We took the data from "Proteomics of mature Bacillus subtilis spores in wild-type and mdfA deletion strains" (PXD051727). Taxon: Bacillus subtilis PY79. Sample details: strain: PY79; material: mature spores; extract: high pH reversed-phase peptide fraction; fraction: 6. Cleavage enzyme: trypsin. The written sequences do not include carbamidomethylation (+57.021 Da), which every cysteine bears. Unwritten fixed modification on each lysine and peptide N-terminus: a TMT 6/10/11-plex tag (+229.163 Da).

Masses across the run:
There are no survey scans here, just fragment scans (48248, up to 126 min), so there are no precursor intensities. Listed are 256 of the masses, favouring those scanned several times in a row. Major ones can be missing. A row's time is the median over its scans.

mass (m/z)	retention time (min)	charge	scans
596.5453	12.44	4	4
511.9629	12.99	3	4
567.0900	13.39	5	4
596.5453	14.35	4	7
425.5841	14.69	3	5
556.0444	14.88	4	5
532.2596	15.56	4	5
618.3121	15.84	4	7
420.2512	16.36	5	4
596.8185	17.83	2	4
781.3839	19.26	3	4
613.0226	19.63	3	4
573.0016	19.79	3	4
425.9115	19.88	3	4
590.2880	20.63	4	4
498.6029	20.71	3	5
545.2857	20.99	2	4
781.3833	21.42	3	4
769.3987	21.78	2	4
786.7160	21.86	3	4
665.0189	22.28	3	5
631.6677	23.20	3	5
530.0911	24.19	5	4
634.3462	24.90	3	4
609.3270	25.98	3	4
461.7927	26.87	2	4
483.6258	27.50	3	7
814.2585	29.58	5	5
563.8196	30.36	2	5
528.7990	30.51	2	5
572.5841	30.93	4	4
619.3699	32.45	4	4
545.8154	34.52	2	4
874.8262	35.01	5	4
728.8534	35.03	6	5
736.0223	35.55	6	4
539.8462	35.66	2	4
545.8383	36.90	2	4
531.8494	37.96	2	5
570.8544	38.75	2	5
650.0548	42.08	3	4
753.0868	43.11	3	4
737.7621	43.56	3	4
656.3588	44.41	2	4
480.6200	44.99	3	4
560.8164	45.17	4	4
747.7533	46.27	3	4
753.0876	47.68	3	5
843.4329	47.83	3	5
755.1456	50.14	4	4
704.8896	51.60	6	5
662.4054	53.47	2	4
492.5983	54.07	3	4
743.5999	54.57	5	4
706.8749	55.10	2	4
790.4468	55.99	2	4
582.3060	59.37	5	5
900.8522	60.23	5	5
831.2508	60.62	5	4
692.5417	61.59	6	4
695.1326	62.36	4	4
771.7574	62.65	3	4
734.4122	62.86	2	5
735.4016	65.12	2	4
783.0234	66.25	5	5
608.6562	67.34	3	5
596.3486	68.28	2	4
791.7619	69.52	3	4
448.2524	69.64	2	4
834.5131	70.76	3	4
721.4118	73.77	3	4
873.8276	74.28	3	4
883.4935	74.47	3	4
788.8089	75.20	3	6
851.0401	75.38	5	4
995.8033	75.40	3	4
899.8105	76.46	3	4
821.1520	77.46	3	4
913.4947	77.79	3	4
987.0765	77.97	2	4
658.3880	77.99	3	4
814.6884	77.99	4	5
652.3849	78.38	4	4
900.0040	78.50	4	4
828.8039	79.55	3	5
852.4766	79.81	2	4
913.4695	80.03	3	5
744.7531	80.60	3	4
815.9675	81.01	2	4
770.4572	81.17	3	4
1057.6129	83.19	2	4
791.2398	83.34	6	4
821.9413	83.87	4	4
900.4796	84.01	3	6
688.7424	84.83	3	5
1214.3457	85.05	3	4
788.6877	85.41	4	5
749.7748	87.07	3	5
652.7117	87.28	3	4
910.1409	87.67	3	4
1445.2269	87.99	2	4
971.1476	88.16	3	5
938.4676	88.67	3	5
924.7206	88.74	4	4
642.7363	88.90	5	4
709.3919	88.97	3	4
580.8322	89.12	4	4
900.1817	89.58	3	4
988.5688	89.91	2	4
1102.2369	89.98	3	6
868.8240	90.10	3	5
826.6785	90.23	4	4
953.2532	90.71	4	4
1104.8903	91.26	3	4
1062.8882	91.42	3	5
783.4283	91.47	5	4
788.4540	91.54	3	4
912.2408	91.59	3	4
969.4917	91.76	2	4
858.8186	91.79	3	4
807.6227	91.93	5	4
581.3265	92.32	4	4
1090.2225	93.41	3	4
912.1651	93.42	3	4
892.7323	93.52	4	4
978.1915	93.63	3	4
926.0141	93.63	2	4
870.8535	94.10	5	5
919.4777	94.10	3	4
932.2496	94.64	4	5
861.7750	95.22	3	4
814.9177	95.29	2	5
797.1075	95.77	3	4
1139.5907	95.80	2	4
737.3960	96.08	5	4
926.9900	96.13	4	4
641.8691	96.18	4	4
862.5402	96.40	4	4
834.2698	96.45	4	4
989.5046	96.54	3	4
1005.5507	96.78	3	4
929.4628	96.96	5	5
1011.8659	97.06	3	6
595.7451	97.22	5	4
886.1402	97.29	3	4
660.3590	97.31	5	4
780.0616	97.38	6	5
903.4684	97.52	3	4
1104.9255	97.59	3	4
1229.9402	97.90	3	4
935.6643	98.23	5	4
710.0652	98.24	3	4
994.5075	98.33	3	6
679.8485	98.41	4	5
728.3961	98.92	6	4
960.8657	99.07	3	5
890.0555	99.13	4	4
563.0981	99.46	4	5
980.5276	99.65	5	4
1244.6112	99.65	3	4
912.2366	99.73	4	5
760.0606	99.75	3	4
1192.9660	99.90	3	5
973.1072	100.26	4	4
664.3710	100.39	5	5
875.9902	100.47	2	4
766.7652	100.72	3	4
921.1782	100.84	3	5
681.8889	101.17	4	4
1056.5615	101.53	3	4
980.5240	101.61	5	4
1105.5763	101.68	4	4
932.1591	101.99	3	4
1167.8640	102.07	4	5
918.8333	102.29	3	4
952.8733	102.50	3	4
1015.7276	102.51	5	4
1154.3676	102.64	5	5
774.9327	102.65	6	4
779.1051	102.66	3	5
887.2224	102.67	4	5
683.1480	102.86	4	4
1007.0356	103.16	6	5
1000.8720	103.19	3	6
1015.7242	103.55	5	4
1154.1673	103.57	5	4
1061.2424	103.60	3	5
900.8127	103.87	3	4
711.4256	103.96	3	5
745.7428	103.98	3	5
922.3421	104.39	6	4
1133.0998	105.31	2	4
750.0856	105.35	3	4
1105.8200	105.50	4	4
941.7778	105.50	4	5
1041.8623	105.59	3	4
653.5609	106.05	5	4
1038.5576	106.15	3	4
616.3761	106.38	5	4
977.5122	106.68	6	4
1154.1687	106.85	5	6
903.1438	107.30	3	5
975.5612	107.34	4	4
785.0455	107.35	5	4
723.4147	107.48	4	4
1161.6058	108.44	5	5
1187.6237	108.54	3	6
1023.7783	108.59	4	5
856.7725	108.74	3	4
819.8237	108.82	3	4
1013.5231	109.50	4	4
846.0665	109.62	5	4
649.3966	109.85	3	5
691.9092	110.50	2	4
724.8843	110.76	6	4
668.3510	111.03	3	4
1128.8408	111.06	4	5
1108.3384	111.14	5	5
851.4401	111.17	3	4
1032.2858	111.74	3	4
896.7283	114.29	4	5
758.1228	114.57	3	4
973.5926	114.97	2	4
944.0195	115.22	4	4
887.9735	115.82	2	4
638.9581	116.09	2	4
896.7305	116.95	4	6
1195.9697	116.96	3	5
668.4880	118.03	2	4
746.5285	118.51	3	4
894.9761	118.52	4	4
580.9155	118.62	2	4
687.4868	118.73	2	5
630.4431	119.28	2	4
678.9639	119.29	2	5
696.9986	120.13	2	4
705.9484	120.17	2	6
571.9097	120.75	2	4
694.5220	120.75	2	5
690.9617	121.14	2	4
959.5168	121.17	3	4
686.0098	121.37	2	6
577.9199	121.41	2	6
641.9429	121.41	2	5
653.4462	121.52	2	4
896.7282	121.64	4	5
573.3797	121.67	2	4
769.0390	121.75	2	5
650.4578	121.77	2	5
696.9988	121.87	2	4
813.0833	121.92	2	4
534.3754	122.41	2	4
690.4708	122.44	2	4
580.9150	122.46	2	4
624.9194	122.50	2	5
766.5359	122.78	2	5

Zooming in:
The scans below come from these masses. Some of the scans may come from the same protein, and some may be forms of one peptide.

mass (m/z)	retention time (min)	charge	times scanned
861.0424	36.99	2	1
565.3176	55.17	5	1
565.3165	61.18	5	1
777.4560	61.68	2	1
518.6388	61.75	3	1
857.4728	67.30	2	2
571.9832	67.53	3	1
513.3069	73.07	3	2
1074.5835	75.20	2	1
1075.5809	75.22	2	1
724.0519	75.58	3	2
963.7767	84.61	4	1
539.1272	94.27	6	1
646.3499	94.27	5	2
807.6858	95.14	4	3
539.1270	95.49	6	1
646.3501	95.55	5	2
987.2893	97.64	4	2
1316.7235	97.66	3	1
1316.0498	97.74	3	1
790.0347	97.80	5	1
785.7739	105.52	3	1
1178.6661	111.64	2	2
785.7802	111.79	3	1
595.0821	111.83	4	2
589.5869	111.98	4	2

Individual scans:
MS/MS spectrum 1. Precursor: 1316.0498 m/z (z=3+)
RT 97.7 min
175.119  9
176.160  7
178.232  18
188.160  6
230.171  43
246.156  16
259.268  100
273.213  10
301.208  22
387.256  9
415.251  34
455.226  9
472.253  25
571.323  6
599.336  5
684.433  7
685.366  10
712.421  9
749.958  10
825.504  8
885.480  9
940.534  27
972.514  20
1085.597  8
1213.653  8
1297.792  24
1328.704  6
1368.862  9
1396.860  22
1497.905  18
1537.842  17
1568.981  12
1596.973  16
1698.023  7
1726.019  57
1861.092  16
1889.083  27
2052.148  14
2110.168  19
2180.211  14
Potential peptides:
  ANPSLLDKVTVEYYGAQTPLNQLSSINVPEAR (confidence 0.99)
Ion assignments: b(12)+ at 1726.02, tag ion at 230.17, b(2)+ at 415.25, b(7)+ at 940.53, b(13)+ at 1889.08, y(4)+ at 472.25, b(8)+ at 1297.79, b(1)+ at 301.21, b(9)+ at 1396.86, y(9)+ at 972.51, b(10)+ at 1497.91, y(14)+ at 1537.84, a(13)+ at 1861.09, y(2)+ at 246.16, b(11)+ at 1596.97, b(14)+ at 2052.15, b(16)+ at 2180.21, a(11)+ at 1568.98, y(6)+ at 685.37, a(1)+ at 273.21, y(4)-NH3+ at 455.23, y(8)+ at 885.48, a(9)+ at 1368.86, y(1)+ at 175.12, a(2)+ at 387.26, b(5)+ at 712.42, y(11)+ at 1213.65, b(6)+ at 825.50, y(10)+ at 1085.60, a(12)+ at 1698.02, y(5)+ at 571.32, b(4)+ at 599.34

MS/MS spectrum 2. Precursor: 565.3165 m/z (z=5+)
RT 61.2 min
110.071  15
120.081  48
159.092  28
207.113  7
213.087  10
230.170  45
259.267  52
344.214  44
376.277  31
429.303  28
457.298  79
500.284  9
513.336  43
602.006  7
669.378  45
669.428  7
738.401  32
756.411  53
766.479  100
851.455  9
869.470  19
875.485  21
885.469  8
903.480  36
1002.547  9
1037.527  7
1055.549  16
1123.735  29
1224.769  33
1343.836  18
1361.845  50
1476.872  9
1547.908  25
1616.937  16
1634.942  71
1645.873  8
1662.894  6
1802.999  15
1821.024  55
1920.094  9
Potential peptides:
  NIPDSFVWSADHTKPGVHK (confidence 0.99)
Ion assignments: y(5)+ at 766.48, b(2)+ at 457.30, y(11)+ at 1634.94, y(12)+ at 1821.02, b(5)+ at 756.41, y(8)+ at 1361.85, imm F at 120.08, tag ion at 230.17, b(4)+ at 669.38, b(1)+ at 344.21, y(2)+ at 513.34, b(6)+ at 903.48, b(5)-H2O+ at 738.40, y(1)+ at 376.28, y(6)+ at 1123.74, imm W at 159.09, a(2)+ at 429.30, y(10)+ at 1547.91, a(6)+ at 875.49, y(8)-H2O+ at 1343.84, y(11)-H2O+ at 1616.94, y(12)-H2O+ at 1803.00, imm H at 110.07, int(PD) at 213.09, y(9)+ at 1476.87, b(7)+ at 1002.55, y(13)+ at 1920.09, b(6)-H2O+ at 885.47, y(4)+ at 669.43

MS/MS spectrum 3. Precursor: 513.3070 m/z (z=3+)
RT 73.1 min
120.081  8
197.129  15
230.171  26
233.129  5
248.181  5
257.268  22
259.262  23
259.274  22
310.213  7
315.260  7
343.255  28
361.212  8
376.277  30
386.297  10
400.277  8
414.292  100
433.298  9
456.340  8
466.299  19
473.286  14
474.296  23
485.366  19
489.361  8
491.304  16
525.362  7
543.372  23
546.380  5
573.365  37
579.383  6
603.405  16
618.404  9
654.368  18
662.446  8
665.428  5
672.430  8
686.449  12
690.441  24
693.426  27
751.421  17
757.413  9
Potential peptides:
  MLVITPYDK (confidence 0.99)
Ion assignments: b(3)+ at 573.37, y(1)+ at 376.28, tag ion at 230.17, b(2)+ at 474.30, y(3)+ at 654.37, y(4)+ at 751.42, y(2)+ at 491.30, b(4)+ at 686.45, b(1)+ at 361.21

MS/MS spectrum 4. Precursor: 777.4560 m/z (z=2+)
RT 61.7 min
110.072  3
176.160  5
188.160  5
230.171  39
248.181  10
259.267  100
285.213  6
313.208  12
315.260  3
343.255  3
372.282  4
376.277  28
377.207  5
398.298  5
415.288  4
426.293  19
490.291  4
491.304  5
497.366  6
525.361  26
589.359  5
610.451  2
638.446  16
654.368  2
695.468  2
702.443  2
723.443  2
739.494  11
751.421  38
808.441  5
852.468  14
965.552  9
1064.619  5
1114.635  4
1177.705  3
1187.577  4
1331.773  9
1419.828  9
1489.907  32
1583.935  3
Compared with scan 3, this peptide measures about 16.00 Da heavier. Shared peaks include scan 3's y(1)+, y(2)+, y(3)+ and y(4)+. Shifted by that mass: that scan's b(1)+ to 377.21, b(2)+ to 490.29, b(3)+ to 589.36, b(4)+ to 702.44.
Potential peptides:
  M(ox)LVITPYDK (confidence 0.99)
Ion assignments: tag ion at 230.17, y(4)+ at 751.42, y(1)+ at 376.28, b(3)-CH4SO+ at 525.36, b(2)-CH4SO+ at 426.29, b(4)-CH4SO+ at 638.45, y(5)+ at 852.47, b(5)-CH4SO+ at 739.49, y(6)+ at 965.55, b(1)+ at 377.21, y(2)+ at 491.30, y(7)+ at 1064.62, b(3)+ at 589.36, b(8)-CH4SO+ at 1114.64, b(2)+ at 490.29, y(8)+ at 1177.71, y(3)+ at 654.37, b(4)+ at 702.44

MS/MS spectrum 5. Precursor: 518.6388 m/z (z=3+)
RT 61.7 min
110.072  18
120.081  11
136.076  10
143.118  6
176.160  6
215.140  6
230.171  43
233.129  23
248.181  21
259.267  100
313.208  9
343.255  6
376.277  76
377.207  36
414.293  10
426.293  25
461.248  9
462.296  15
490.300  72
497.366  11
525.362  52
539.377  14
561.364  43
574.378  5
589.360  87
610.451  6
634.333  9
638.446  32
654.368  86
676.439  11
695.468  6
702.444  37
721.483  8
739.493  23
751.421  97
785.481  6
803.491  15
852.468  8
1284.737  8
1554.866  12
The same neutral mass as scan 4, in a different charge state and at about the same time. Shared peaks include scan 4's b(1)+, b(3)+, b(4)+, y(1)+, y(3)+, y(4)+ and y(5)+.
Potential peptides:
  M(ox)LVITPYDK (confidence 0.99)
Ion assignments: y(4)+ at 751.42, b(3)+ at 589.36, y(3)+ at 654.37, y(1)+ at 376.28, b(3)-CH4SO+ at 525.36, tag ion at 230.17, a(3)+ at 561.36, b(4)+ at 702.44, b(1)+ at 377.21, b(4)-CH4SO+ at 638.45, b(2)-CH4SO+ at 426.29, b(5)-CH4SO+ at 739.49, b(5)+ at 803.49, a(2)+ at 462.30, imm Y at 136.08, y(5)+ at 852.47, b(5)-H2O+ at 785.48, int(IT) at 215.14

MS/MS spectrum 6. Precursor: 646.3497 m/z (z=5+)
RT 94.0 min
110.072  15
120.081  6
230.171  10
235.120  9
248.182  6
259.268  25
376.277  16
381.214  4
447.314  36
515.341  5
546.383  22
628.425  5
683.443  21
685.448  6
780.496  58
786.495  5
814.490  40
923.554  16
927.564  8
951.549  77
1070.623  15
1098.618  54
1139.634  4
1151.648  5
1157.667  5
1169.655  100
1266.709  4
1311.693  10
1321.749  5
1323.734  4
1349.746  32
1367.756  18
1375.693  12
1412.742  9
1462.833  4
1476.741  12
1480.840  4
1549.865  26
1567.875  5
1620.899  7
Potential peptides:
  LTALGEHFAPTLSALTGDEM(ox)FPHVAK (confidence 0.99)
Ion assignments: b(9)+ at 1169.66, b(7)+ at 951.55, y(5)+ at 780.50, b(8)+ at 1098.62, b(6)+ at 814.49, y(2)+ at 447.31, b(11)-H2O+ at 1349.75, b(13)-H2O+ at 1549.87, y(3)+ at 546.38, y(4)+ at 683.44, b(11)+ at 1367.76, y(1)+ at 376.28, a(7)+ at 923.55, a(8)+ at 1070.62, imm H at 110.07, y(10)+ at 1375.69, y(11)+ at 1476.74, tag ion at 230.17, y(10)-CH4SO+ at 1311.69, int(PH) at 235.12, y(11)-CH4SO+ at 1412.74, y(6)+ at 927.56, b(14)-H2O+ at 1620.90, b(5)+ at 685.45, imm F at 120.08, b(4)+ at 628.43, b(3)+ at 515.34, a(6)+ at 786.50, b(9)-H2O+ at 1151.65, b(13)+ at 1567.88, b(12)+ at 1480.84, b(12)-H2O+ at 1462.83, b(10)+ at 1266.71

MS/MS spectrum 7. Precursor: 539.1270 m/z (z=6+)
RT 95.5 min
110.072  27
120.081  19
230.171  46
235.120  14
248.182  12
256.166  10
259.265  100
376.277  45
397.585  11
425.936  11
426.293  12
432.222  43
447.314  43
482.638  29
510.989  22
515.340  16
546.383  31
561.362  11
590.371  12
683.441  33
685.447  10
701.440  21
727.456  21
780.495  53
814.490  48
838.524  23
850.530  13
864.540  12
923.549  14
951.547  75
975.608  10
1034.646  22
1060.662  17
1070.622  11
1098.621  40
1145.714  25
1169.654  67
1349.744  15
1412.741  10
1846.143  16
Potential peptides:
  LTALGEHFAPTLSALTGDEM(ox)FPHVAK picked at isotope +2 (confidence 0.90)
Ion assignments: b(7)+ at 951.55, b(9)+ at 1169.65, y(5)+ at 780.50, b(6)+ at 814.49, tag ion at 230.17, y(1)+ at 376.28, y(2)+ at 447.31, b(8)+ at 1098.62, y(4)+ at 683.44, y(3)+ at 546.38, imm H at 110.07, imm F at 120.08, b(3)+ at 515.34, b(11)-H2O+ at 1349.74, int(PH) at 235.12, a(7)+ at 923.55, b(2)-H2O+ at 426.29, a(8)+ at 1070.62, b(5)+ at 685.45, y(11)-CH4SO+ at 1412.74

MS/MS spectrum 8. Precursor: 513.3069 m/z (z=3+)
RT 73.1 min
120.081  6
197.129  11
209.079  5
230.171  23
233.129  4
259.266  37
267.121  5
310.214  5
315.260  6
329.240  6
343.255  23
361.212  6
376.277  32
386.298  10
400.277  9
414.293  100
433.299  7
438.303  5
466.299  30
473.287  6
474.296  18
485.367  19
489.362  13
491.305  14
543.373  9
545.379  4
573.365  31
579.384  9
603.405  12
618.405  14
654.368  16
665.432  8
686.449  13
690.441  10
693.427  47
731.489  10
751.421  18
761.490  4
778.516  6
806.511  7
Same precursor as scan 3 and at about the same time. Shared peaks include scan 3's b(1)+, b(2)+, b(3)+, b(4)+, y(1)+, y(2)+, y(3)+ and y(4)+.
Potential peptides:
  MLVITPYDK (confidence 0.99)
Ion assignments: y(1)+ at 376.28, b(3)+ at 573.37, tag ion at 230.17, b(2)+ at 474.30, y(4)+ at 751.42, y(3)+ at 654.37, y(2)+ at 491.31, b(4)+ at 686.45, b(1)+ at 361.21

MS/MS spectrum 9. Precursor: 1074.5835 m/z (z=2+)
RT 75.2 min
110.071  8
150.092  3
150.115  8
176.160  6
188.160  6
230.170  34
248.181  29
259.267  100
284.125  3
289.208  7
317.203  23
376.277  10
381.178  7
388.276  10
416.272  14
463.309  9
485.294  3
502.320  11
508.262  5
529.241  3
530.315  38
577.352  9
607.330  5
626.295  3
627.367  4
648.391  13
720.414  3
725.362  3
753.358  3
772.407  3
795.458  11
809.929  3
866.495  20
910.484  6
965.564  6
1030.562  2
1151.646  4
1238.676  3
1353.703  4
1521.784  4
Potential peptides:
  SVNPPADSWVAFANSK (confidence 0.99)
Ion assignments: b(3)+ at 530.32, tag ion at 230.17, b(1)+ at 317.20, y(6)+ at 866.50, b(2)+ at 416.27, y(4)+ at 648.39, b(6)+ at 795.46, a(3)+ at 502.32, a(2)+ at 388.28, y(1)+ at 376.28, y(3)+ at 577.35, y(2)+ at 463.31, int(PPAD) at 381.18, a(1)+ at 289.21, y(7)+ at 965.56, b(7)+ at 910.48, b(4)+ at 627.37, y(12)+ at 1521.78, y(8)+ at 1151.65, b(11)+ at 1353.70, int(PAD) at 284.13, y(13)++ at 809.93, y(9)+ at 1238.68

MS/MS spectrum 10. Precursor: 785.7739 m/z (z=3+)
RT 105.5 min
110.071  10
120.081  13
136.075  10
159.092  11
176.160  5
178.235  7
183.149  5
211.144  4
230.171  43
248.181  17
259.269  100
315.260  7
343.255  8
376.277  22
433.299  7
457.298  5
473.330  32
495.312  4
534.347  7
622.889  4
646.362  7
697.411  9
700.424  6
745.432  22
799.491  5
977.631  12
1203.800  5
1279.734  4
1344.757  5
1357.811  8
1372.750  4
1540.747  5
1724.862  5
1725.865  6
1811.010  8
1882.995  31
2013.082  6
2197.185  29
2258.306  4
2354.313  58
Potential peptides:
  SEVTVPLETLFNVYTGK (confidence 0.90)
Ion assignments: tag ion at 230.17, b(5)+ at 745.43, y(1)+ at 376.28, imm F at 120.08, imm Y at 136.08, y(4)+ at 697.41, y(14)+ at 1811.01, b(4)+ at 646.36, y(3)+ at 534.35, y(2)+ at 433.30

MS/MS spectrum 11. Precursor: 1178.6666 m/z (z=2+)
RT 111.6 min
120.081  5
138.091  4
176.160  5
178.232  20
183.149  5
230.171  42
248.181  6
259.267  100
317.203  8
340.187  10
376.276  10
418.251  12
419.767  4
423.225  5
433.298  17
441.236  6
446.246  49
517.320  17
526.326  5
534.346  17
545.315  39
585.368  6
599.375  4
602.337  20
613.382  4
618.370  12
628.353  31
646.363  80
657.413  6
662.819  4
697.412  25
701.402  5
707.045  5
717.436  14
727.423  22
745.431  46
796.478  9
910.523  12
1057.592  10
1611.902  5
Potential peptides:
  SEVTVPLETLFNVYTGK picked at isotope +1 (confidence 0.99)
Ion assignments: b(4)+ at 646.36, b(2)+ at 446.25, b(5)+ at 745.43, tag ion at 230.17, b(3)+ at 545.32, b(4)-H2O+ at 628.35, y(4)+ at 697.41, b(5)-H2O+ at 727.42, a(3)+ at 517.32, y(3)+ at 534.35, y(2)+ at 433.30, a(5)+ at 717.44, a(4)+ at 618.37, a(2)+ at 418.25, y(6)+ at 910.52, y(1)+ at 376.28, y(7)+ at 1057.59, int(PLE) at 340.19, y(5)+ at 796.48, b(1)+ at 317.20, int(PLET) at 441.24, imm F at 120.08

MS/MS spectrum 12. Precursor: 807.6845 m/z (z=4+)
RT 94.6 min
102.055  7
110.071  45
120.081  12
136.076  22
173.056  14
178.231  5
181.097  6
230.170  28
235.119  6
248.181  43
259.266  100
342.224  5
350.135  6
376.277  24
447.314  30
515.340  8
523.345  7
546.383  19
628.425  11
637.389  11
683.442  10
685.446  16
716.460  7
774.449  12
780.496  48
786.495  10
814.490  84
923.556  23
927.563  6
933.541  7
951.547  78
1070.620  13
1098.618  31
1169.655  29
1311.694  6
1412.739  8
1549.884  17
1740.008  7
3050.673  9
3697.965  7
Same neutral mass as scan 6, at another charge. Recurring here: scan 6's b(8)+, b(9)+, y(1)+, y(2)+, y(3)+, y(4)+, y(5)+ and y(6)+.
Potential peptides:
  LTALGEHFAPTLSALTGDEM(ox)FPHVAK (confidence 0.99)
Ion assignments: b(6)+ at 814.49, b(7)+ at 951.55, y(5)+ at 780.50, imm H at 110.07, b(8)+ at 1098.62, y(2)+ at 447.31, b(9)+ at 1169.66, tag ion at 230.17, y(1)+ at 376.28, a(7)+ at 923.56, y(3)+ at 546.38, b(5)+ at 685.45, int(GD) at 173.06, a(8)+ at 1070.62, imm F at 120.08, b(4)+ at 628.43, a(6)+ at 786.50, y(4)+ at 683.44, y(11)-CH4SO+ at 1412.74, b(3)+ at 515.34, imm E at 102.06, b(7)-H2O+ at 933.54, int(PH) at 235.12, y(10)-CH4SO+ at 1311.69, y(6)+ at 927.56, y(4)++ at 342.22

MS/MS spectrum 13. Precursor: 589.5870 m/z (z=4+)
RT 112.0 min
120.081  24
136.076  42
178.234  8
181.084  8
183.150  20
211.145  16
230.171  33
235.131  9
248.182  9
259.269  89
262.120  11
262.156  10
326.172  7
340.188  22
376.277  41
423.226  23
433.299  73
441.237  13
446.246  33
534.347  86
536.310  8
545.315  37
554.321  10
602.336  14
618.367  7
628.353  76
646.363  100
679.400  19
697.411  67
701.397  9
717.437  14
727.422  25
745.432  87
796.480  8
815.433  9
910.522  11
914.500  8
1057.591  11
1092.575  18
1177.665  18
The same neutral mass as scan 10, in a different charge state, but 6 min later. Shared peaks include that scan's b(4)+, b(5)+, y(1)+, y(2)+, y(3)+ and y(4)+.
Potential peptides:
  SEVTVPLETLFNVYTGK (confidence 0.99)
Ion assignments: b(4)+ at 646.36, b(5)+ at 745.43, y(3)+ at 534.35, b(4)-H2O+ at 628.35, y(2)+ at 433.30, y(4)+ at 697.41, imm Y at 136.08, y(1)+ at 376.28, b(3)+ at 545.32, tag ion at 230.17, b(2)+ at 446.25, b(5)-H2O+ at 727.42, imm F at 120.08, int(PLE) at 340.19, int(PL-CO) at 183.15, y(4)-H2O+ at 679.40, int(PL) at 211.15, a(5)+ at 717.44, int(PLET) at 441.24, int(FN) at 262.12, y(7)+ at 1057.59, y(6)+ at 910.52, int(PLETL) at 554.32, y(5)+ at 796.48, a(4)+ at 618.37

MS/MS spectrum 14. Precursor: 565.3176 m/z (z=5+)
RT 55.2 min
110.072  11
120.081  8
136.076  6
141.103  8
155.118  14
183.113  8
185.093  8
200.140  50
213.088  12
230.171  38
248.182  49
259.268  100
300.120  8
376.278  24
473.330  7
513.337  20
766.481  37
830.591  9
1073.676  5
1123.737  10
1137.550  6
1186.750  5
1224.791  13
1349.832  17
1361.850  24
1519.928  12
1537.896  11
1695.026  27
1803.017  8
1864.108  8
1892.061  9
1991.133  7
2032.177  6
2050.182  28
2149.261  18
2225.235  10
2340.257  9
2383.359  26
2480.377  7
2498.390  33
The same precursor as scan 2, but 6 min earlier. The peaks in common include scan 2's y(1)+, y(2)+, y(5)+, y(6)+ and y(8)+.
Potential peptides:
  NIPDSFVWSADHTKPGVHK (confidence 0.90)
Ion assignments: tag ion at 230.17, y(5)+ at 766.48, y(8)+ at 1361.85, y(1)+ at 376.28, y(2)+ at 513.34, y(7)+ at 1224.79, imm H at 110.07, y(6)+ at 1123.74, y(12)-H2O+ at 1803.02, imm F at 120.08, int(PDS) at 300.12

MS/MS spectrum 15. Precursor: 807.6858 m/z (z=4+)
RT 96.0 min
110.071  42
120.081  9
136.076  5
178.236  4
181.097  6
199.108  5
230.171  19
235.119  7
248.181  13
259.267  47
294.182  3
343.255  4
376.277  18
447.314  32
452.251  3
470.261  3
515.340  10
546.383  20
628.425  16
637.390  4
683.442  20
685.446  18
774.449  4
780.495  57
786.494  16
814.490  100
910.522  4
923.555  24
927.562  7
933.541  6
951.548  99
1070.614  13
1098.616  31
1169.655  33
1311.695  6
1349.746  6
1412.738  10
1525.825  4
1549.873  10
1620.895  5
Same neutral mass as scan 6, in a different charge state, but 2 min later. Recurring here: that scan's b(8)+, b(9)+, y(1)+, y(2)+, y(3)+, y(4)+, y(5)+ and y(6)+.
Potential peptides:
  LTALGEHFAPTLSALTGDEM(ox)FPHVAK (confidence 0.99)
Ion assignments: b(6)+ at 814.49, b(7)+ at 951.55, y(5)+ at 780.50, imm H at 110.07, b(9)+ at 1169.66, y(2)+ at 447.31, b(8)+ at 1098.62, a(7)+ at 923.56, y(3)+ at 546.38, y(4)+ at 683.44, tag ion at 230.17, b(5)+ at 685.45, y(1)+ at 376.28, b(4)+ at 628.43, a(6)+ at 786.49, b(13)-H2O+ at 1549.87, b(3)+ at 515.34, y(11)-CH4SO+ at 1412.74, imm F at 120.08, y(6)+ at 927.56, int(PH) at 235.12, y(10)-CH4SO+ at 1311.70, b(11)-H2O+ at 1349.75, b(7)-H2O+ at 933.54, int(PT-H2O) at 181.10, int(PT) at 199.11, b(14)-H2O+ at 1620.90, b(1)+ at 343.26, y(12)-CH4SO+ at 1525.83, int(PTLSA) at 470.26

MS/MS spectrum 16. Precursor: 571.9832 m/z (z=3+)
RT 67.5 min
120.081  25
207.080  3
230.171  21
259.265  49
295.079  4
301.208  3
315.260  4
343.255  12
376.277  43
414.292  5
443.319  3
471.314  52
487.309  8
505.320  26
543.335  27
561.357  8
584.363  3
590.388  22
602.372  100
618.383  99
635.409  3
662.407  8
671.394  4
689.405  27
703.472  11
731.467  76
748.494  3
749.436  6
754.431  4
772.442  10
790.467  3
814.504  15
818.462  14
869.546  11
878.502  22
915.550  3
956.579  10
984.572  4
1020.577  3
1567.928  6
Potential peptides:
  LQFLM(ox)M(ox)SPEK (confidence 0.99)
Ion assignments: y(3)+ at 602.37, b(3)+ at 618.38, b(4)+ at 731.47, b(2)+ at 471.31, y(1)+ at 376.28, y(4)+ at 689.41, y(2)+ at 505.32, imm F at 120.08, a(3)+ at 590.39, b(5)+ at 878.50, tag ion at 230.17, b(5)-CH4SO+ at 814.50, b(1)+ at 343.26, a(4)+ at 703.47, y(5)-CH4SO+ at 772.44, y(2)-H2O+ at 487.31, a(1)+ at 315.26, y(4)-H2O+ at 671.39, int(M(ox)M(ox)) at 295.08, a(2)+ at 443.32, y(3)-H2O+ at 584.36

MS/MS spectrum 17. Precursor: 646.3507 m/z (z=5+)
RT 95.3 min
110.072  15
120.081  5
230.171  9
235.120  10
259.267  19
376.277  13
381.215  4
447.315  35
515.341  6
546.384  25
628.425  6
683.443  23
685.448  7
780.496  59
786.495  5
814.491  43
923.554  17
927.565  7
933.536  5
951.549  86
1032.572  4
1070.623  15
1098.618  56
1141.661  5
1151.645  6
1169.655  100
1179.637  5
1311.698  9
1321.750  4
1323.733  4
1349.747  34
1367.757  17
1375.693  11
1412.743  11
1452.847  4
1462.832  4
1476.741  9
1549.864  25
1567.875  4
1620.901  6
The same neutral mass as scan 15, in a different charge state. The peaks in common include scan 15's b(8)+, b(9)+, y(1)+, y(2)+, y(3)+, y(4)+, y(5)+ and y(6)+.
Potential peptides:
  LTALGEHFAPTLSALTGDEM(ox)FPHVAK (confidence 0.99)
Ion assignments: b(9)+ at 1169.66, b(7)+ at 951.55, y(5)+ at 780.50, b(8)+ at 1098.62, b(6)+ at 814.49, y(2)+ at 447.32, b(11)-H2O+ at 1349.75, y(3)+ at 546.38, b(13)-H2O+ at 1549.86, y(4)+ at 683.44, b(11)+ at 1367.76, a(7)+ at 923.55, a(8)+ at 1070.62, imm H at 110.07, y(1)+ at 376.28, y(10)+ at 1375.69, y(11)-CH4SO+ at 1412.74, int(PH) at 235.12, y(10)-CH4SO+ at 1311.70, y(11)+ at 1476.74, tag ion at 230.17, y(6)+ at 927.57, b(5)+ at 685.45, b(3)+ at 515.34, b(4)+ at 628.43, b(14)-H2O+ at 1620.90, b(9)-H2O+ at 1151.65, a(6)+ at 786.50, imm F at 120.08, b(7)-H2O+ at 933.54, a(9)+ at 1141.66, b(12)-H2O+ at 1462.83, b(13)+ at 1567.88

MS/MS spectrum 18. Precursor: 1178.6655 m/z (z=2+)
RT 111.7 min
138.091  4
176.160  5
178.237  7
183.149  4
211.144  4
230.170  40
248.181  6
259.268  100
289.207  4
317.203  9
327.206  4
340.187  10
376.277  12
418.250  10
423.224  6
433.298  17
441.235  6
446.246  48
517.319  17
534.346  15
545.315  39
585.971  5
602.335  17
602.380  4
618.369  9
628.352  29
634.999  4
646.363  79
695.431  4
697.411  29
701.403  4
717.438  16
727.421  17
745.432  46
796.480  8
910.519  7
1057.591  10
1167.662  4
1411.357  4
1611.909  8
Potential peptides:
  SEVTVPLETLFNVYTGK picked at isotope +1 (confidence 0.99)
Ion assignments: b(4)+ at 646.36, b(2)+ at 446.25, b(5)+ at 745.43, tag ion at 230.17, b(3)+ at 545.32, b(4)-H2O+ at 628.35, y(4)+ at 697.41, y(2)+ at 433.30, b(5)-H2O+ at 727.42, a(3)+ at 517.32, a(5)+ at 717.44, y(3)+ at 534.35, y(1)+ at 376.28, a(2)+ at 418.25, int(PLE) at 340.19, y(7)+ at 1057.59, b(1)+ at 317.20, a(4)+ at 618.37, y(5)+ at 796.48, y(6)+ at 910.52, int(PLET) at 441.24, int(PL) at 211.14, int(PL-CO) at 183.15, a(1)+ at 289.21

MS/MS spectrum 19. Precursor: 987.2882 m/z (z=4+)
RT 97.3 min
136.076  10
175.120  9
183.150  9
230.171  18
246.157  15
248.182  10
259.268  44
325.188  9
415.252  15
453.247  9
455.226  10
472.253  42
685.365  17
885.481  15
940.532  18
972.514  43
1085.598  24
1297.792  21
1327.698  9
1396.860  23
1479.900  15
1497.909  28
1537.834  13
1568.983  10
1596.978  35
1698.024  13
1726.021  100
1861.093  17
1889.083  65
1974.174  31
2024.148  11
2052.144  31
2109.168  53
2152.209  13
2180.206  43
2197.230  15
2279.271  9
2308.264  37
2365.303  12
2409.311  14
The same neutral mass as scan 1, in a different charge state and at about the same time. Shared peaks include that scan's y(1)+, y(2)+, y(4)+, y(6)+, y(8)+, y(9)+, y(10)+ and y(14)+.
Potential peptides:
  ANPSLLDKVTVEYYGAQTPLNQLSSINVPEAR (confidence 0.99)
Ion assignments: b(12)+ at 1726.02, b(13)+ at 1889.08, b(15)+ at 2109.17, b(16)+ at 2180.21, y(9)+ at 972.51, y(4)+ at 472.25, b(17)+ at 2308.26, b(11)+ at 1596.98, b(14)+ at 2052.14, b(10)+ at 1497.91, y(10)+ at 1085.60, b(9)+ at 1396.86, b(8)+ at 1297.79, tag ion at 230.17, b(7)+ at 940.53, a(13)+ at 1861.09, y(6)+ at 685.37, y(2)+ at 246.16, b(10)-H2O+ at 1479.90, b(2)+ at 415.25, y(8)+ at 885.48, b(18)+ at 2409.31, y(14)+ at 1537.83, a(16)+ at 2152.21, a(12)+ at 1698.02, a(14)+ at 2024.15, a(11)+ at 1568.98, imm Y at 136.08, y(4)-NH3+ at 455.23, int(PLNQ) at 453.25, y(12)+ at 1327.70, int(PLN) at 325.19, y(1)+ at 175.12

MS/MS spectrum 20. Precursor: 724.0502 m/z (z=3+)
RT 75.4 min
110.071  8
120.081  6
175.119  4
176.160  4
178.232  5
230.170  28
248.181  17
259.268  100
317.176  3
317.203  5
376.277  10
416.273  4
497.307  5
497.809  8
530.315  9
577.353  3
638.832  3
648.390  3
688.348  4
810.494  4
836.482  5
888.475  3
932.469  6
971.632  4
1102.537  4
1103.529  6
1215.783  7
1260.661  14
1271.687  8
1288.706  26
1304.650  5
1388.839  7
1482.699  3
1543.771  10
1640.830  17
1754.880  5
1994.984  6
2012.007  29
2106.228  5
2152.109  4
Relative to scan 9, this peptide measures about 21.98 Da heavier. The peaks in common include scan 9's b(1)+, b(2)+, b(3)+, y(1)+, y(3)+ and y(4)+. Moved by the same mass: that scan's b(7)+ to 932.47, y(12)+ to 1543.77.
Potential peptides:
  SVNPPADSWVAFANSK with a sodium ion in place of a proton (+21.982 Da) (unlocalised) (confidence 0.90)
Ion assignments: tag ion at 230.17, y(13)+ at 1640.83, y(1)+ at 376.28, y(12)+ at 1543.77, b(3)+ at 530.32, imm F at 120.08, b(7)+ at 932.47, b(1)+ at 317.20, y(14)+ at 1754.88, b(10)+ at 1304.65, b(2)+ at 416.27, y(10)++ at 688.35, y(4)+ at 648.39, y(3)+ at 577.35

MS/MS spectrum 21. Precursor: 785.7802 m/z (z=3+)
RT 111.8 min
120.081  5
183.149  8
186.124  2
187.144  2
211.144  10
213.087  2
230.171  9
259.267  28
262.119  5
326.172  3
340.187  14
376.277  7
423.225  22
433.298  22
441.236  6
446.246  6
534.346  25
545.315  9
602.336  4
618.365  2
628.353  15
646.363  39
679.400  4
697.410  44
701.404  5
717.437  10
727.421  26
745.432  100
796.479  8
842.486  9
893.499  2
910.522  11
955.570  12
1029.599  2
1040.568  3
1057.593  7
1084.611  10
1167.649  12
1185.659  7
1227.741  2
The same neutral mass as scan 13, at another charge and at about the same time. Shared peaks include that scan's b(5)+, y(1)+, y(2)+, y(3)+, y(4)+, y(5)+, y(6)+ and y(7)+.
Potential peptides:
  SEVTVPLETLFNVYTGK (confidence 0.99)
Ion assignments: b(5)+ at 745.43, y(4)+ at 697.41, b(4)+ at 646.36, b(5)-H2O+ at 727.42, y(3)+ at 534.35, y(2)+ at 433.30, b(4)-H2O+ at 628.35, int(PLE) at 340.19, b(9)-H2O+ at 1167.65, b(7)+ at 955.57, y(6)+ at 910.52, a(5)+ at 717.44, b(8)+ at 1084.61, int(PL) at 211.14, tag ion at 230.17, b(3)+ at 545.32, b(6)+ at 842.49, y(5)+ at 796.48, int(PL-CO) at 183.15, y(7)+ at 1057.59, y(1)+ at 376.28, b(9)+ at 1185.66, int(PLET) at 441.24, b(2)+ at 446.25, int(FN) at 262.12, imm F at 120.08, y(4)-H2O+ at 679.40, y(7)-NH3+ at 1040.57, a(4)+ at 618.37, y(6)-NH3+ at 893.50

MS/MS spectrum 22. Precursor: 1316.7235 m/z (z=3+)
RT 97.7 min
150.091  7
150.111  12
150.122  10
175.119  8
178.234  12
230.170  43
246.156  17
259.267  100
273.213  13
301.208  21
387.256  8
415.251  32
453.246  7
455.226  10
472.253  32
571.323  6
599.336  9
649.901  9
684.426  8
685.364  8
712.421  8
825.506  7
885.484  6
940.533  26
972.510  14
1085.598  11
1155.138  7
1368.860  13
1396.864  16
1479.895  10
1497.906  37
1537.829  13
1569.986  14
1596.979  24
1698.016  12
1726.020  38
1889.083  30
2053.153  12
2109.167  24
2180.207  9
Potential peptides:
  ANPSLLDKVTVEYYGAQTPLNQLSSINVPEAR picked at isotope +2 (confidence 0.95)
Ion assignments: tag ion at 230.17, b(12)+ at 1726.02, b(10)+ at 1497.91, y(4)+ at 472.25, b(2)+ at 415.25, b(13)+ at 1889.08, b(7)+ at 940.53, b(11)+ at 1596.98, b(15)+ at 2109.17, b(1)+ at 301.21, y(2)+ at 246.16, b(9)+ at 1396.86, y(9)+ at 972.51, a(1)+ at 273.21, a(9)+ at 1368.86, y(14)+ at 1537.83, a(12)+ at 1698.02, y(10)+ at 1085.60, y(4)-NH3+ at 455.23, b(10)-H2O+ at 1479.90, b(16)+ at 2180.21, b(4)+ at 599.34, a(5)+ at 684.43, y(6)+ at 685.36, b(5)+ at 712.42, a(2)+ at 387.26, y(1)+ at 175.12, b(6)+ at 825.51, int(PLNQ) at 453.25, y(5)+ at 571.32, y(8)+ at 885.48

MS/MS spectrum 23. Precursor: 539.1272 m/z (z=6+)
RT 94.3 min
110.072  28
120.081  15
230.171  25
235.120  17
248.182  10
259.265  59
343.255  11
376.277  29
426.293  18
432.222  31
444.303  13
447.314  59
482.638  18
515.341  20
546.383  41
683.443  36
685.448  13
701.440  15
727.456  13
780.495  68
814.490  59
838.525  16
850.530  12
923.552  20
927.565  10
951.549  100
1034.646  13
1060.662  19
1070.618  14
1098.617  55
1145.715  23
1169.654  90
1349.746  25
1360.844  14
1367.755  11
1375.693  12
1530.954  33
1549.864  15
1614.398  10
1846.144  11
Potential peptides:
  LTALGEHFAPTLSALTGDEM(ox)FPHVAK picked at isotope +2 (confidence 0.99)
Ion assignments: b(7)+ at 951.55, b(9)+ at 1169.65, y(5)+ at 780.50, b(6)+ at 814.49, y(2)+ at 447.31, b(8)+ at 1098.62, y(3)+ at 546.38, y(4)+ at 683.44, y(1)+ at 376.28, imm H at 110.07, tag ion at 230.17, b(11)-H2O+ at 1349.75, b(3)+ at 515.34, a(7)+ at 923.55, b(2)-H2O+ at 426.29, int(PH) at 235.12, b(13)-H2O+ at 1549.86, imm F at 120.08, a(8)+ at 1070.62, b(5)+ at 685.45, b(2)+ at 444.30, y(10)+ at 1375.69, b(11)+ at 1367.76, b(1)+ at 343.26, y(6)+ at 927.57

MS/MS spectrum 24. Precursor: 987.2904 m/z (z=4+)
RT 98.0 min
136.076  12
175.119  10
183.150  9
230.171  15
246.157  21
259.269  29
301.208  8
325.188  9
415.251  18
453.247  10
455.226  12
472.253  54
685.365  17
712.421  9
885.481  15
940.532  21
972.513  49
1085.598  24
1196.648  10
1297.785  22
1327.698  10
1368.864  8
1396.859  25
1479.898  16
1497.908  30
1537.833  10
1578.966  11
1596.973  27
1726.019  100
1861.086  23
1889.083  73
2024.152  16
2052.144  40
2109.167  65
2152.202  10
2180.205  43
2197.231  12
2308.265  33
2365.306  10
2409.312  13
Same neutral mass as scan 1, at another charge and at about the same time. The peaks in common include that scan's y(1)+, y(2)+, y(4)+, y(6)+, y(8)+, y(9)+, y(10)+ and y(14)+.
Potential peptides:
  ANPSLLDKVTVEYYGAQTPLNQLSSINVPEAR (confidence 0.99)
Ion assignments: b(12)+ at 1726.02, b(13)+ at 1889.08, b(15)+ at 2109.17, y(4)+ at 472.25, y(9)+ at 972.51, b(16)+ at 2180.21, b(14)+ at 2052.14, b(17)+ at 2308.27, b(10)+ at 1497.91, b(11)+ at 1596.97, b(9)+ at 1396.86, y(10)+ at 1085.60, a(13)+ at 1861.09, b(8)+ at 1297.79, b(7)+ at 940.53, y(2)+ at 246.16, b(2)+ at 415.25, y(6)+ at 685.37, a(14)+ at 2024.15, b(10)-H2O+ at 1479.90, y(8)+ at 885.48, tag ion at 230.17, b(18)+ at 2409.31, y(4)-NH3+ at 455.23, imm Y at 136.08, b(11)-H2O+ at 1578.97, y(12)+ at 1327.70, a(16)+ at 2152.20, y(14)+ at 1537.83, y(1)+ at 175.12, int(PLNQ) at 453.25, int(PLN) at 325.19, b(5)+ at 712.42, a(9)+ at 1368.86, b(1)+ at 301.21

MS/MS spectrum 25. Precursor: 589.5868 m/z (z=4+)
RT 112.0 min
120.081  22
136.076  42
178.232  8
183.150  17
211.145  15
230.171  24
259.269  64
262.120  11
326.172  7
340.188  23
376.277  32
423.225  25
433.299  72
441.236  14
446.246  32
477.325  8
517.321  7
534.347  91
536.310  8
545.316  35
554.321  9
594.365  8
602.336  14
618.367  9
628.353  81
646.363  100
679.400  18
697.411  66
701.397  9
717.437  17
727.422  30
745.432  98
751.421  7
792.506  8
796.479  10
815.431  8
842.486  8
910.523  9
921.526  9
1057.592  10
Same neutral mass as scan 21, at another charge and at about the same time. The peaks in common include scan 21's b(6)+, y(1)+, y(2)+, y(3)+, y(4)+, y(5)+, y(6)+ and y(7)+.
Potential peptides:
  SEVTVPLETLFNVYTGK (confidence 0.99)
Ion assignments: b(4)+ at 646.36, b(5)+ at 745.43, y(3)+ at 534.35, b(4)-H2O+ at 628.35, y(2)+ at 433.30, y(4)+ at 697.41, imm Y at 136.08, b(3)+ at 545.32, y(1)+ at 376.28, b(2)+ at 446.25, b(5)-H2O+ at 727.42, tag ion at 230.17, int(PLE) at 340.19, imm F at 120.08, y(4)-H2O+ at 679.40, int(PL-CO) at 183.15, a(5)+ at 717.44, int(PL) at 211.15, int(PLET) at 441.24, int(FN) at 262.12, y(5)+ at 796.48, y(7)+ at 1057.59, y(6)+ at 910.52, int(PLETL) at 554.32, a(4)+ at 618.37, b(6)+ at 842.49, a(3)+ at 517.32

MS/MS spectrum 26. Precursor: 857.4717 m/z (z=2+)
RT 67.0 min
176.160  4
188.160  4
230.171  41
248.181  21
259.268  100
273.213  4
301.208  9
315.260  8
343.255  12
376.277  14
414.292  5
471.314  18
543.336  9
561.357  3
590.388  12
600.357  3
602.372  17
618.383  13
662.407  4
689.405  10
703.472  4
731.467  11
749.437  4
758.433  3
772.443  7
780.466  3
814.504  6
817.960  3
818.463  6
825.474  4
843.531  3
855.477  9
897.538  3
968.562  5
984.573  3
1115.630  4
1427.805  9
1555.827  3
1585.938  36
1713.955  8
Same neutral mass as scan 16, at another charge and at about the same time. Shared peaks include that scan's b(1)+, b(2)+, b(3)+, b(4)+, y(1)+, y(3)+ and y(4)+.
Potential peptides:
  LQFLM(ox)M(ox)SPEK (confidence 0.99)
Ion assignments: tag ion at 230.17, b(2)+ at 471.31, y(3)+ at 602.37, y(1)+ at 376.28, b(3)+ at 618.38, b(1)+ at 343.26, a(3)+ at 590.39, b(4)+ at 731.47, y(4)+ at 689.41, a(1)+ at 315.26, y(5)-CH4SO+ at 772.44, b(5)-CH4SO+ at 814.50, a(4)+ at 703.47, p-CH4SO++ at 825.47

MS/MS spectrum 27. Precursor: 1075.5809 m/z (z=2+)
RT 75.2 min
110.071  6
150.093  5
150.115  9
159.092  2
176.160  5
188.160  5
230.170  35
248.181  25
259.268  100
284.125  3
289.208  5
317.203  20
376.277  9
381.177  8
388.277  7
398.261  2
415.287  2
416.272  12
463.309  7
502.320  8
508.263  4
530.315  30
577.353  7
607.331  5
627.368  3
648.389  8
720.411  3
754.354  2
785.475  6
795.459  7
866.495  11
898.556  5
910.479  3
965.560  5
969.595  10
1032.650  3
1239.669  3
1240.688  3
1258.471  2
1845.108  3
Potential peptides:
  SVNPPADSWVAFANSK picked at isotope +2 (confidence 0.99)
Ion assignments: tag ion at 230.17, b(3)+ at 530.32, b(1)+ at 317.20, b(2)+ at 416.27, y(6)+ at 866.50, y(1)+ at 376.28, int(PPAD) at 381.18, y(4)+ at 648.39, a(3)+ at 502.32, a(2)+ at 388.28, y(3)+ at 577.35, b(6)+ at 795.46, y(2)+ at 463.31, a(1)+ at 289.21, y(7)+ at 965.56, int(PAD) at 284.13, b(4)+ at 627.37, b(7)+ at 910.48, b(2)-H2O+ at 398.26, imm W at 159.09

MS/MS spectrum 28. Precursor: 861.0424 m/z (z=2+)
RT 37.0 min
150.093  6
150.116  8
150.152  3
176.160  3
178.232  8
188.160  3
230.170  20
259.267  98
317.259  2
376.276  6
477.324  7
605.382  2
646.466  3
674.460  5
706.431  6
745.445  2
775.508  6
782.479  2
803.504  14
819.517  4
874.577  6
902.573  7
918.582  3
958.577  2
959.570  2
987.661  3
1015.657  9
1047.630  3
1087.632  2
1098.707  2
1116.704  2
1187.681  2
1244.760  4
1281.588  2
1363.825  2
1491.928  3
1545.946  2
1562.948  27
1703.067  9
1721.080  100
Potential peptides:
  SKEVLTQTK (confidence 0.99)
Ion assignments: p+ at 1721.08, tag ion at 230.17, b(3)+ at 803.50, b(5)+ at 1015.66, b(4)+ at 902.57, y(2)+ at 477.32, a(3)+ at 775.51, y(1)+ at 376.28, a(4)+ at 874.58, y(4)+ at 706.43, b(2)+ at 674.46, y(5)+ at 819.52, b(7)+ at 1244.76, a(5)+ at 987.66, a(2)+ at 646.47, y(6)+ at 918.58, y(7)+ at 1047.63, b(6)+ at 1116.70, y(3)+ at 605.38

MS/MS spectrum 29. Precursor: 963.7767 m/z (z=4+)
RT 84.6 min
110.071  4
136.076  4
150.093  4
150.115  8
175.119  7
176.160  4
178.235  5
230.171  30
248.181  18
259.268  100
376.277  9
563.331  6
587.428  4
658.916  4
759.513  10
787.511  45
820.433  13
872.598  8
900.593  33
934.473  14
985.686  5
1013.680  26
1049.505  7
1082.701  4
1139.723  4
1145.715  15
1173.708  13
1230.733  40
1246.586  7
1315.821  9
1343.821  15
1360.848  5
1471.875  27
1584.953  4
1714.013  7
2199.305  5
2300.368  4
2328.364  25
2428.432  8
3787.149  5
Potential peptides:
  KAELLCGIQLQKEEVLNM(ox)N(deam)NQEFLQR picked at isotope +2 (confidence 0.85)
  KAELLCGIQLQKEEVLNM(ox)NN(deam)QEFLQR picked at isotope +2 (confidence 0.05)
Ion assignments (top candidate): b(3)+ at 787.51, b(7)+ at 1230.73, b(4)+ at 900.59, tag ion at 230.17, b(9)+ at 1471.88, b(5)+ at 1013.68, b(14)+ at 2328.36, b(8)+ at 1343.82, a(6)+ at 1145.72, y(7)+ at 934.47, b(6)+ at 1173.71, y(6)+ at 820.43, a(3)+ at 759.51, a(8)+ at 1315.82, a(4)+ at 872.60, y(1)+ at 175.12, y(8)+ at 1049.51, y(10)-CH4SO+ at 1246.59, y(4)+ at 563.33, a(5)+ at 985.69, b(13)+ at 2199.31, b(10)+ at 1584.95, b(1)+ at 587.43, a(14)+ at 2300.37

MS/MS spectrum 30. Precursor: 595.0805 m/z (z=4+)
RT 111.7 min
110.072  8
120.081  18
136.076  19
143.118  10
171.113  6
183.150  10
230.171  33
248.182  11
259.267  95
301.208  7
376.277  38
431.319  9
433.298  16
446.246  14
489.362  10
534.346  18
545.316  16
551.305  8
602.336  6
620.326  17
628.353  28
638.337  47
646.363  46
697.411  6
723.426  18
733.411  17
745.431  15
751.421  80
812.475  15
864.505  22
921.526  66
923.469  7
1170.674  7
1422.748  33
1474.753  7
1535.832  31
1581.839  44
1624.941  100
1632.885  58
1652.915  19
Compared with scan 13, this peptide measures about 21.97 Da heavier. Recurring here: scan 13's b(2)+, b(3)+, b(4)+, b(5)+, y(1)+, y(2)+, y(3)+ and y(4)+.
Potential peptides:
  SEVTVPLETLFNVYTGK plus a sodium ion in place of a proton (+21.982 Da), site not determined (confidence 0.90)
Ion assignments: y(12)+ at 1632.89, b(4)+ at 646.36, b(12)+ at 1581.84, y(1)+ at 376.28, tag ion at 230.17, y(10)+ at 1422.75, y(11)+ at 1535.83, b(4)-H2O+ at 628.35, imm Y at 136.08, y(3)+ at 534.35, imm F at 120.08, b(3)+ at 545.32, y(2)+ at 433.30, b(5)+ at 745.43, b(2)+ at 446.25, y(8)+ at 1170.67, y(4)+ at 697.41

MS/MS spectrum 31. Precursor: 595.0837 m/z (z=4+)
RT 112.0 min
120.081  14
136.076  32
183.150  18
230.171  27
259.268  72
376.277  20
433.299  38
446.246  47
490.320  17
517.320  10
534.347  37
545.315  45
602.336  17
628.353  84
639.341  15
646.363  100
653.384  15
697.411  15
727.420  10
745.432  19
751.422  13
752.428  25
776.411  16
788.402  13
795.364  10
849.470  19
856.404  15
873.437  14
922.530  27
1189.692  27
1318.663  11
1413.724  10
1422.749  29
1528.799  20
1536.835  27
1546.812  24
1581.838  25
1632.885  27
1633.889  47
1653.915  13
The same precursor as scan 30 and at about the same time. Shared peaks include that scan's b(5)+, b(12)+, y(1)+, y(2)+, y(3)+, y(4)+, y(10)+ and y(12)+.
Potential peptides:
  SEVTVPLETLFNVYTGK with a sodium ion in place of a proton (+21.982 Da); the site is not settled (confidence 0.90)
Ion assignments: b(4)+ at 646.36, b(4)-H2O+ at 628.35, y(12)+ 13C at 1633.89, b(2)+ at 446.25, b(3)+ at 545.32, y(2)+ at 433.30, y(3)+ at 534.35, imm Y at 136.08, y(10)+ at 1422.75, tag ion at 230.17, y(12)+ at 1632.89, b(12)+ at 1581.84, y(1)+ at 376.28, b(5)+ at 745.43, y(4)+ at 697.41, imm F at 120.08, a(3)+ at 517.32, b(5)-H2O+ at 727.42

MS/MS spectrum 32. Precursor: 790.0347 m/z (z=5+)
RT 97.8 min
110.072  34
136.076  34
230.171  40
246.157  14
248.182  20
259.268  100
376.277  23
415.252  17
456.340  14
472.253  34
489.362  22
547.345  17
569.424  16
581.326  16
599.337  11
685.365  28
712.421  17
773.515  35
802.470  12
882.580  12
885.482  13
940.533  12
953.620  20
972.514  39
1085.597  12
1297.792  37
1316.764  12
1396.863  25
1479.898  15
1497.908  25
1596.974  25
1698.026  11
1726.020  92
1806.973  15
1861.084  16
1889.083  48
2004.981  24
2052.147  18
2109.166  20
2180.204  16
The same neutral mass as scan 24, at another charge and at about the same time. The peaks in common include that scan's b(15)+, b(16)+, y(2)+, y(4)+, y(6)+, y(8)+, y(9)+ and y(10)+.
Potential peptides:
  ANPSLLDKVTVEYYGAQTPLNQLSSINVPEAR (confidence 0.99)
Ion assignments: b(12)+ at 1726.02, b(13)+ at 1889.08, tag ion at 230.17, y(9)+ at 972.51, b(8)+ at 1297.79, imm Y at 136.08, y(4)+ at 472.25, y(6)+ at 685.37, b(10)+ at 1497.91, b(11)+ at 1596.97, b(9)+ at 1396.86, b(15)+ at 2109.17, b(14)+ at 2052.15, b(5)+ at 712.42, b(2)+ at 415.25, b(16)+ at 2180.20, a(13)+ at 1861.08, b(4)-H2O+ at 581.33, b(10)-H2O+ at 1479.90, y(2)+ at 246.16, y(8)+ at 885.48, y(10)+ at 1085.60, b(7)+ at 940.53, a(12)+ at 1698.03, b(4)+ at 599.34

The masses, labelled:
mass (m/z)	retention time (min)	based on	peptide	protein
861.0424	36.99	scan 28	SKEVLTQTK	frr
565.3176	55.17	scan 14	NIPDSFVWSADHTKPGVHK	yktB
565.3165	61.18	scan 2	NIPDSFVWSADHTKPGVHK	yktB
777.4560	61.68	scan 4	M(ox)LVITPYDK	frr
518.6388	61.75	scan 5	M(ox)LVITPYDK	frr
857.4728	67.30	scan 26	LQFLM(ox)M(ox)SPEK	yqfD
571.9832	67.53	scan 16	LQFLM(ox)M(ox)SPEK	yqfD
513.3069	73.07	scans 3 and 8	MLVITPYDK	frr
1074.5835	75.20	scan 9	SVNPPADSWVAFANSK	yktB
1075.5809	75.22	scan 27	SVNPPADSWVAFANSK picked at isotope +2	yktB
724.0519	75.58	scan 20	SVNPPADSWVAFANSK with a sodium ion in place of a proton (+21.982 Da) (unlocalised)	yktB
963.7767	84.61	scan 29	KAELLCGIQLQKEEVLNM(ox)N(deam)NQEFLQR picked at isotope +2	yktB
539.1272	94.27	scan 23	LTALGEHFAPTLSALTGDEM(ox)FPHVAK picked at isotope +2	yktB
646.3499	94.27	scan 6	LTALGEHFAPTLSALTGDEM(ox)FPHVAK	yktB
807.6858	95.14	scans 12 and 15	LTALGEHFAPTLSALTGDEM(ox)FPHVAK	yktB
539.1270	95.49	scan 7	LTALGEHFAPTLSALTGDEM(ox)FPHVAK picked at isotope +2	yktB
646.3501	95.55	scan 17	LTALGEHFAPTLSALTGDEM(ox)FPHVAK	yktB
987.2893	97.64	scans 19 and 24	ANPSLLDKVTVEYYGAQTPLNQLSSINVPEAR	frr
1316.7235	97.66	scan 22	ANPSLLDKVTVEYYGAQTPLNQLSSINVPEAR picked at isotope +2	frr
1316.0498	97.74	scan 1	ANPSLLDKVTVEYYGAQTPLNQLSSINVPEAR	frr
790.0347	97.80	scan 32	ANPSLLDKVTVEYYGAQTPLNQLSSINVPEAR	frr
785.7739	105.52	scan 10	SEVTVPLETLFNVYTGK	yqfD
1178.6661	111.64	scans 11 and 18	SEVTVPLETLFNVYTGK picked at isotope +1	yqfD
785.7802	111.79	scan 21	SEVTVPLETLFNVYTGK	yqfD
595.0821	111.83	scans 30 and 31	SEVTVPLETLFNVYTGK with a sodium ion in place of a proton (+21.982 Da); the site is not settled	yqfD
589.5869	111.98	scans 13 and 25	SEVTVPLETLFNVYTGK	yqfD

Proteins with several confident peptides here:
- Scans 1, 3, 4, 5, 8, 19, 22, 24, 28 and 32: 3 peptides of Ribosome-recycling factor (frr, P81101). These scans cover residues 2-10 and 32-72 of its 185 residues.
- Scans 2, 6, 7, 9, 12, 14, 15, 17, 20, 23, 27 and 29: 4 peptides of UPF0637 protein YktB (yktB, Q45498). These scans cover residues 34-59, 64-79, 127-145 and 166-191 of its 212 residues.
- Scans 10, 11, 13, 16, 18, 21, 25, 26, 30 and 31: 2 peptides of Uncharacterized protein YqfD (yqfD, P54469). These scans cover residues 138-147 and 252-268 of its 398 residues.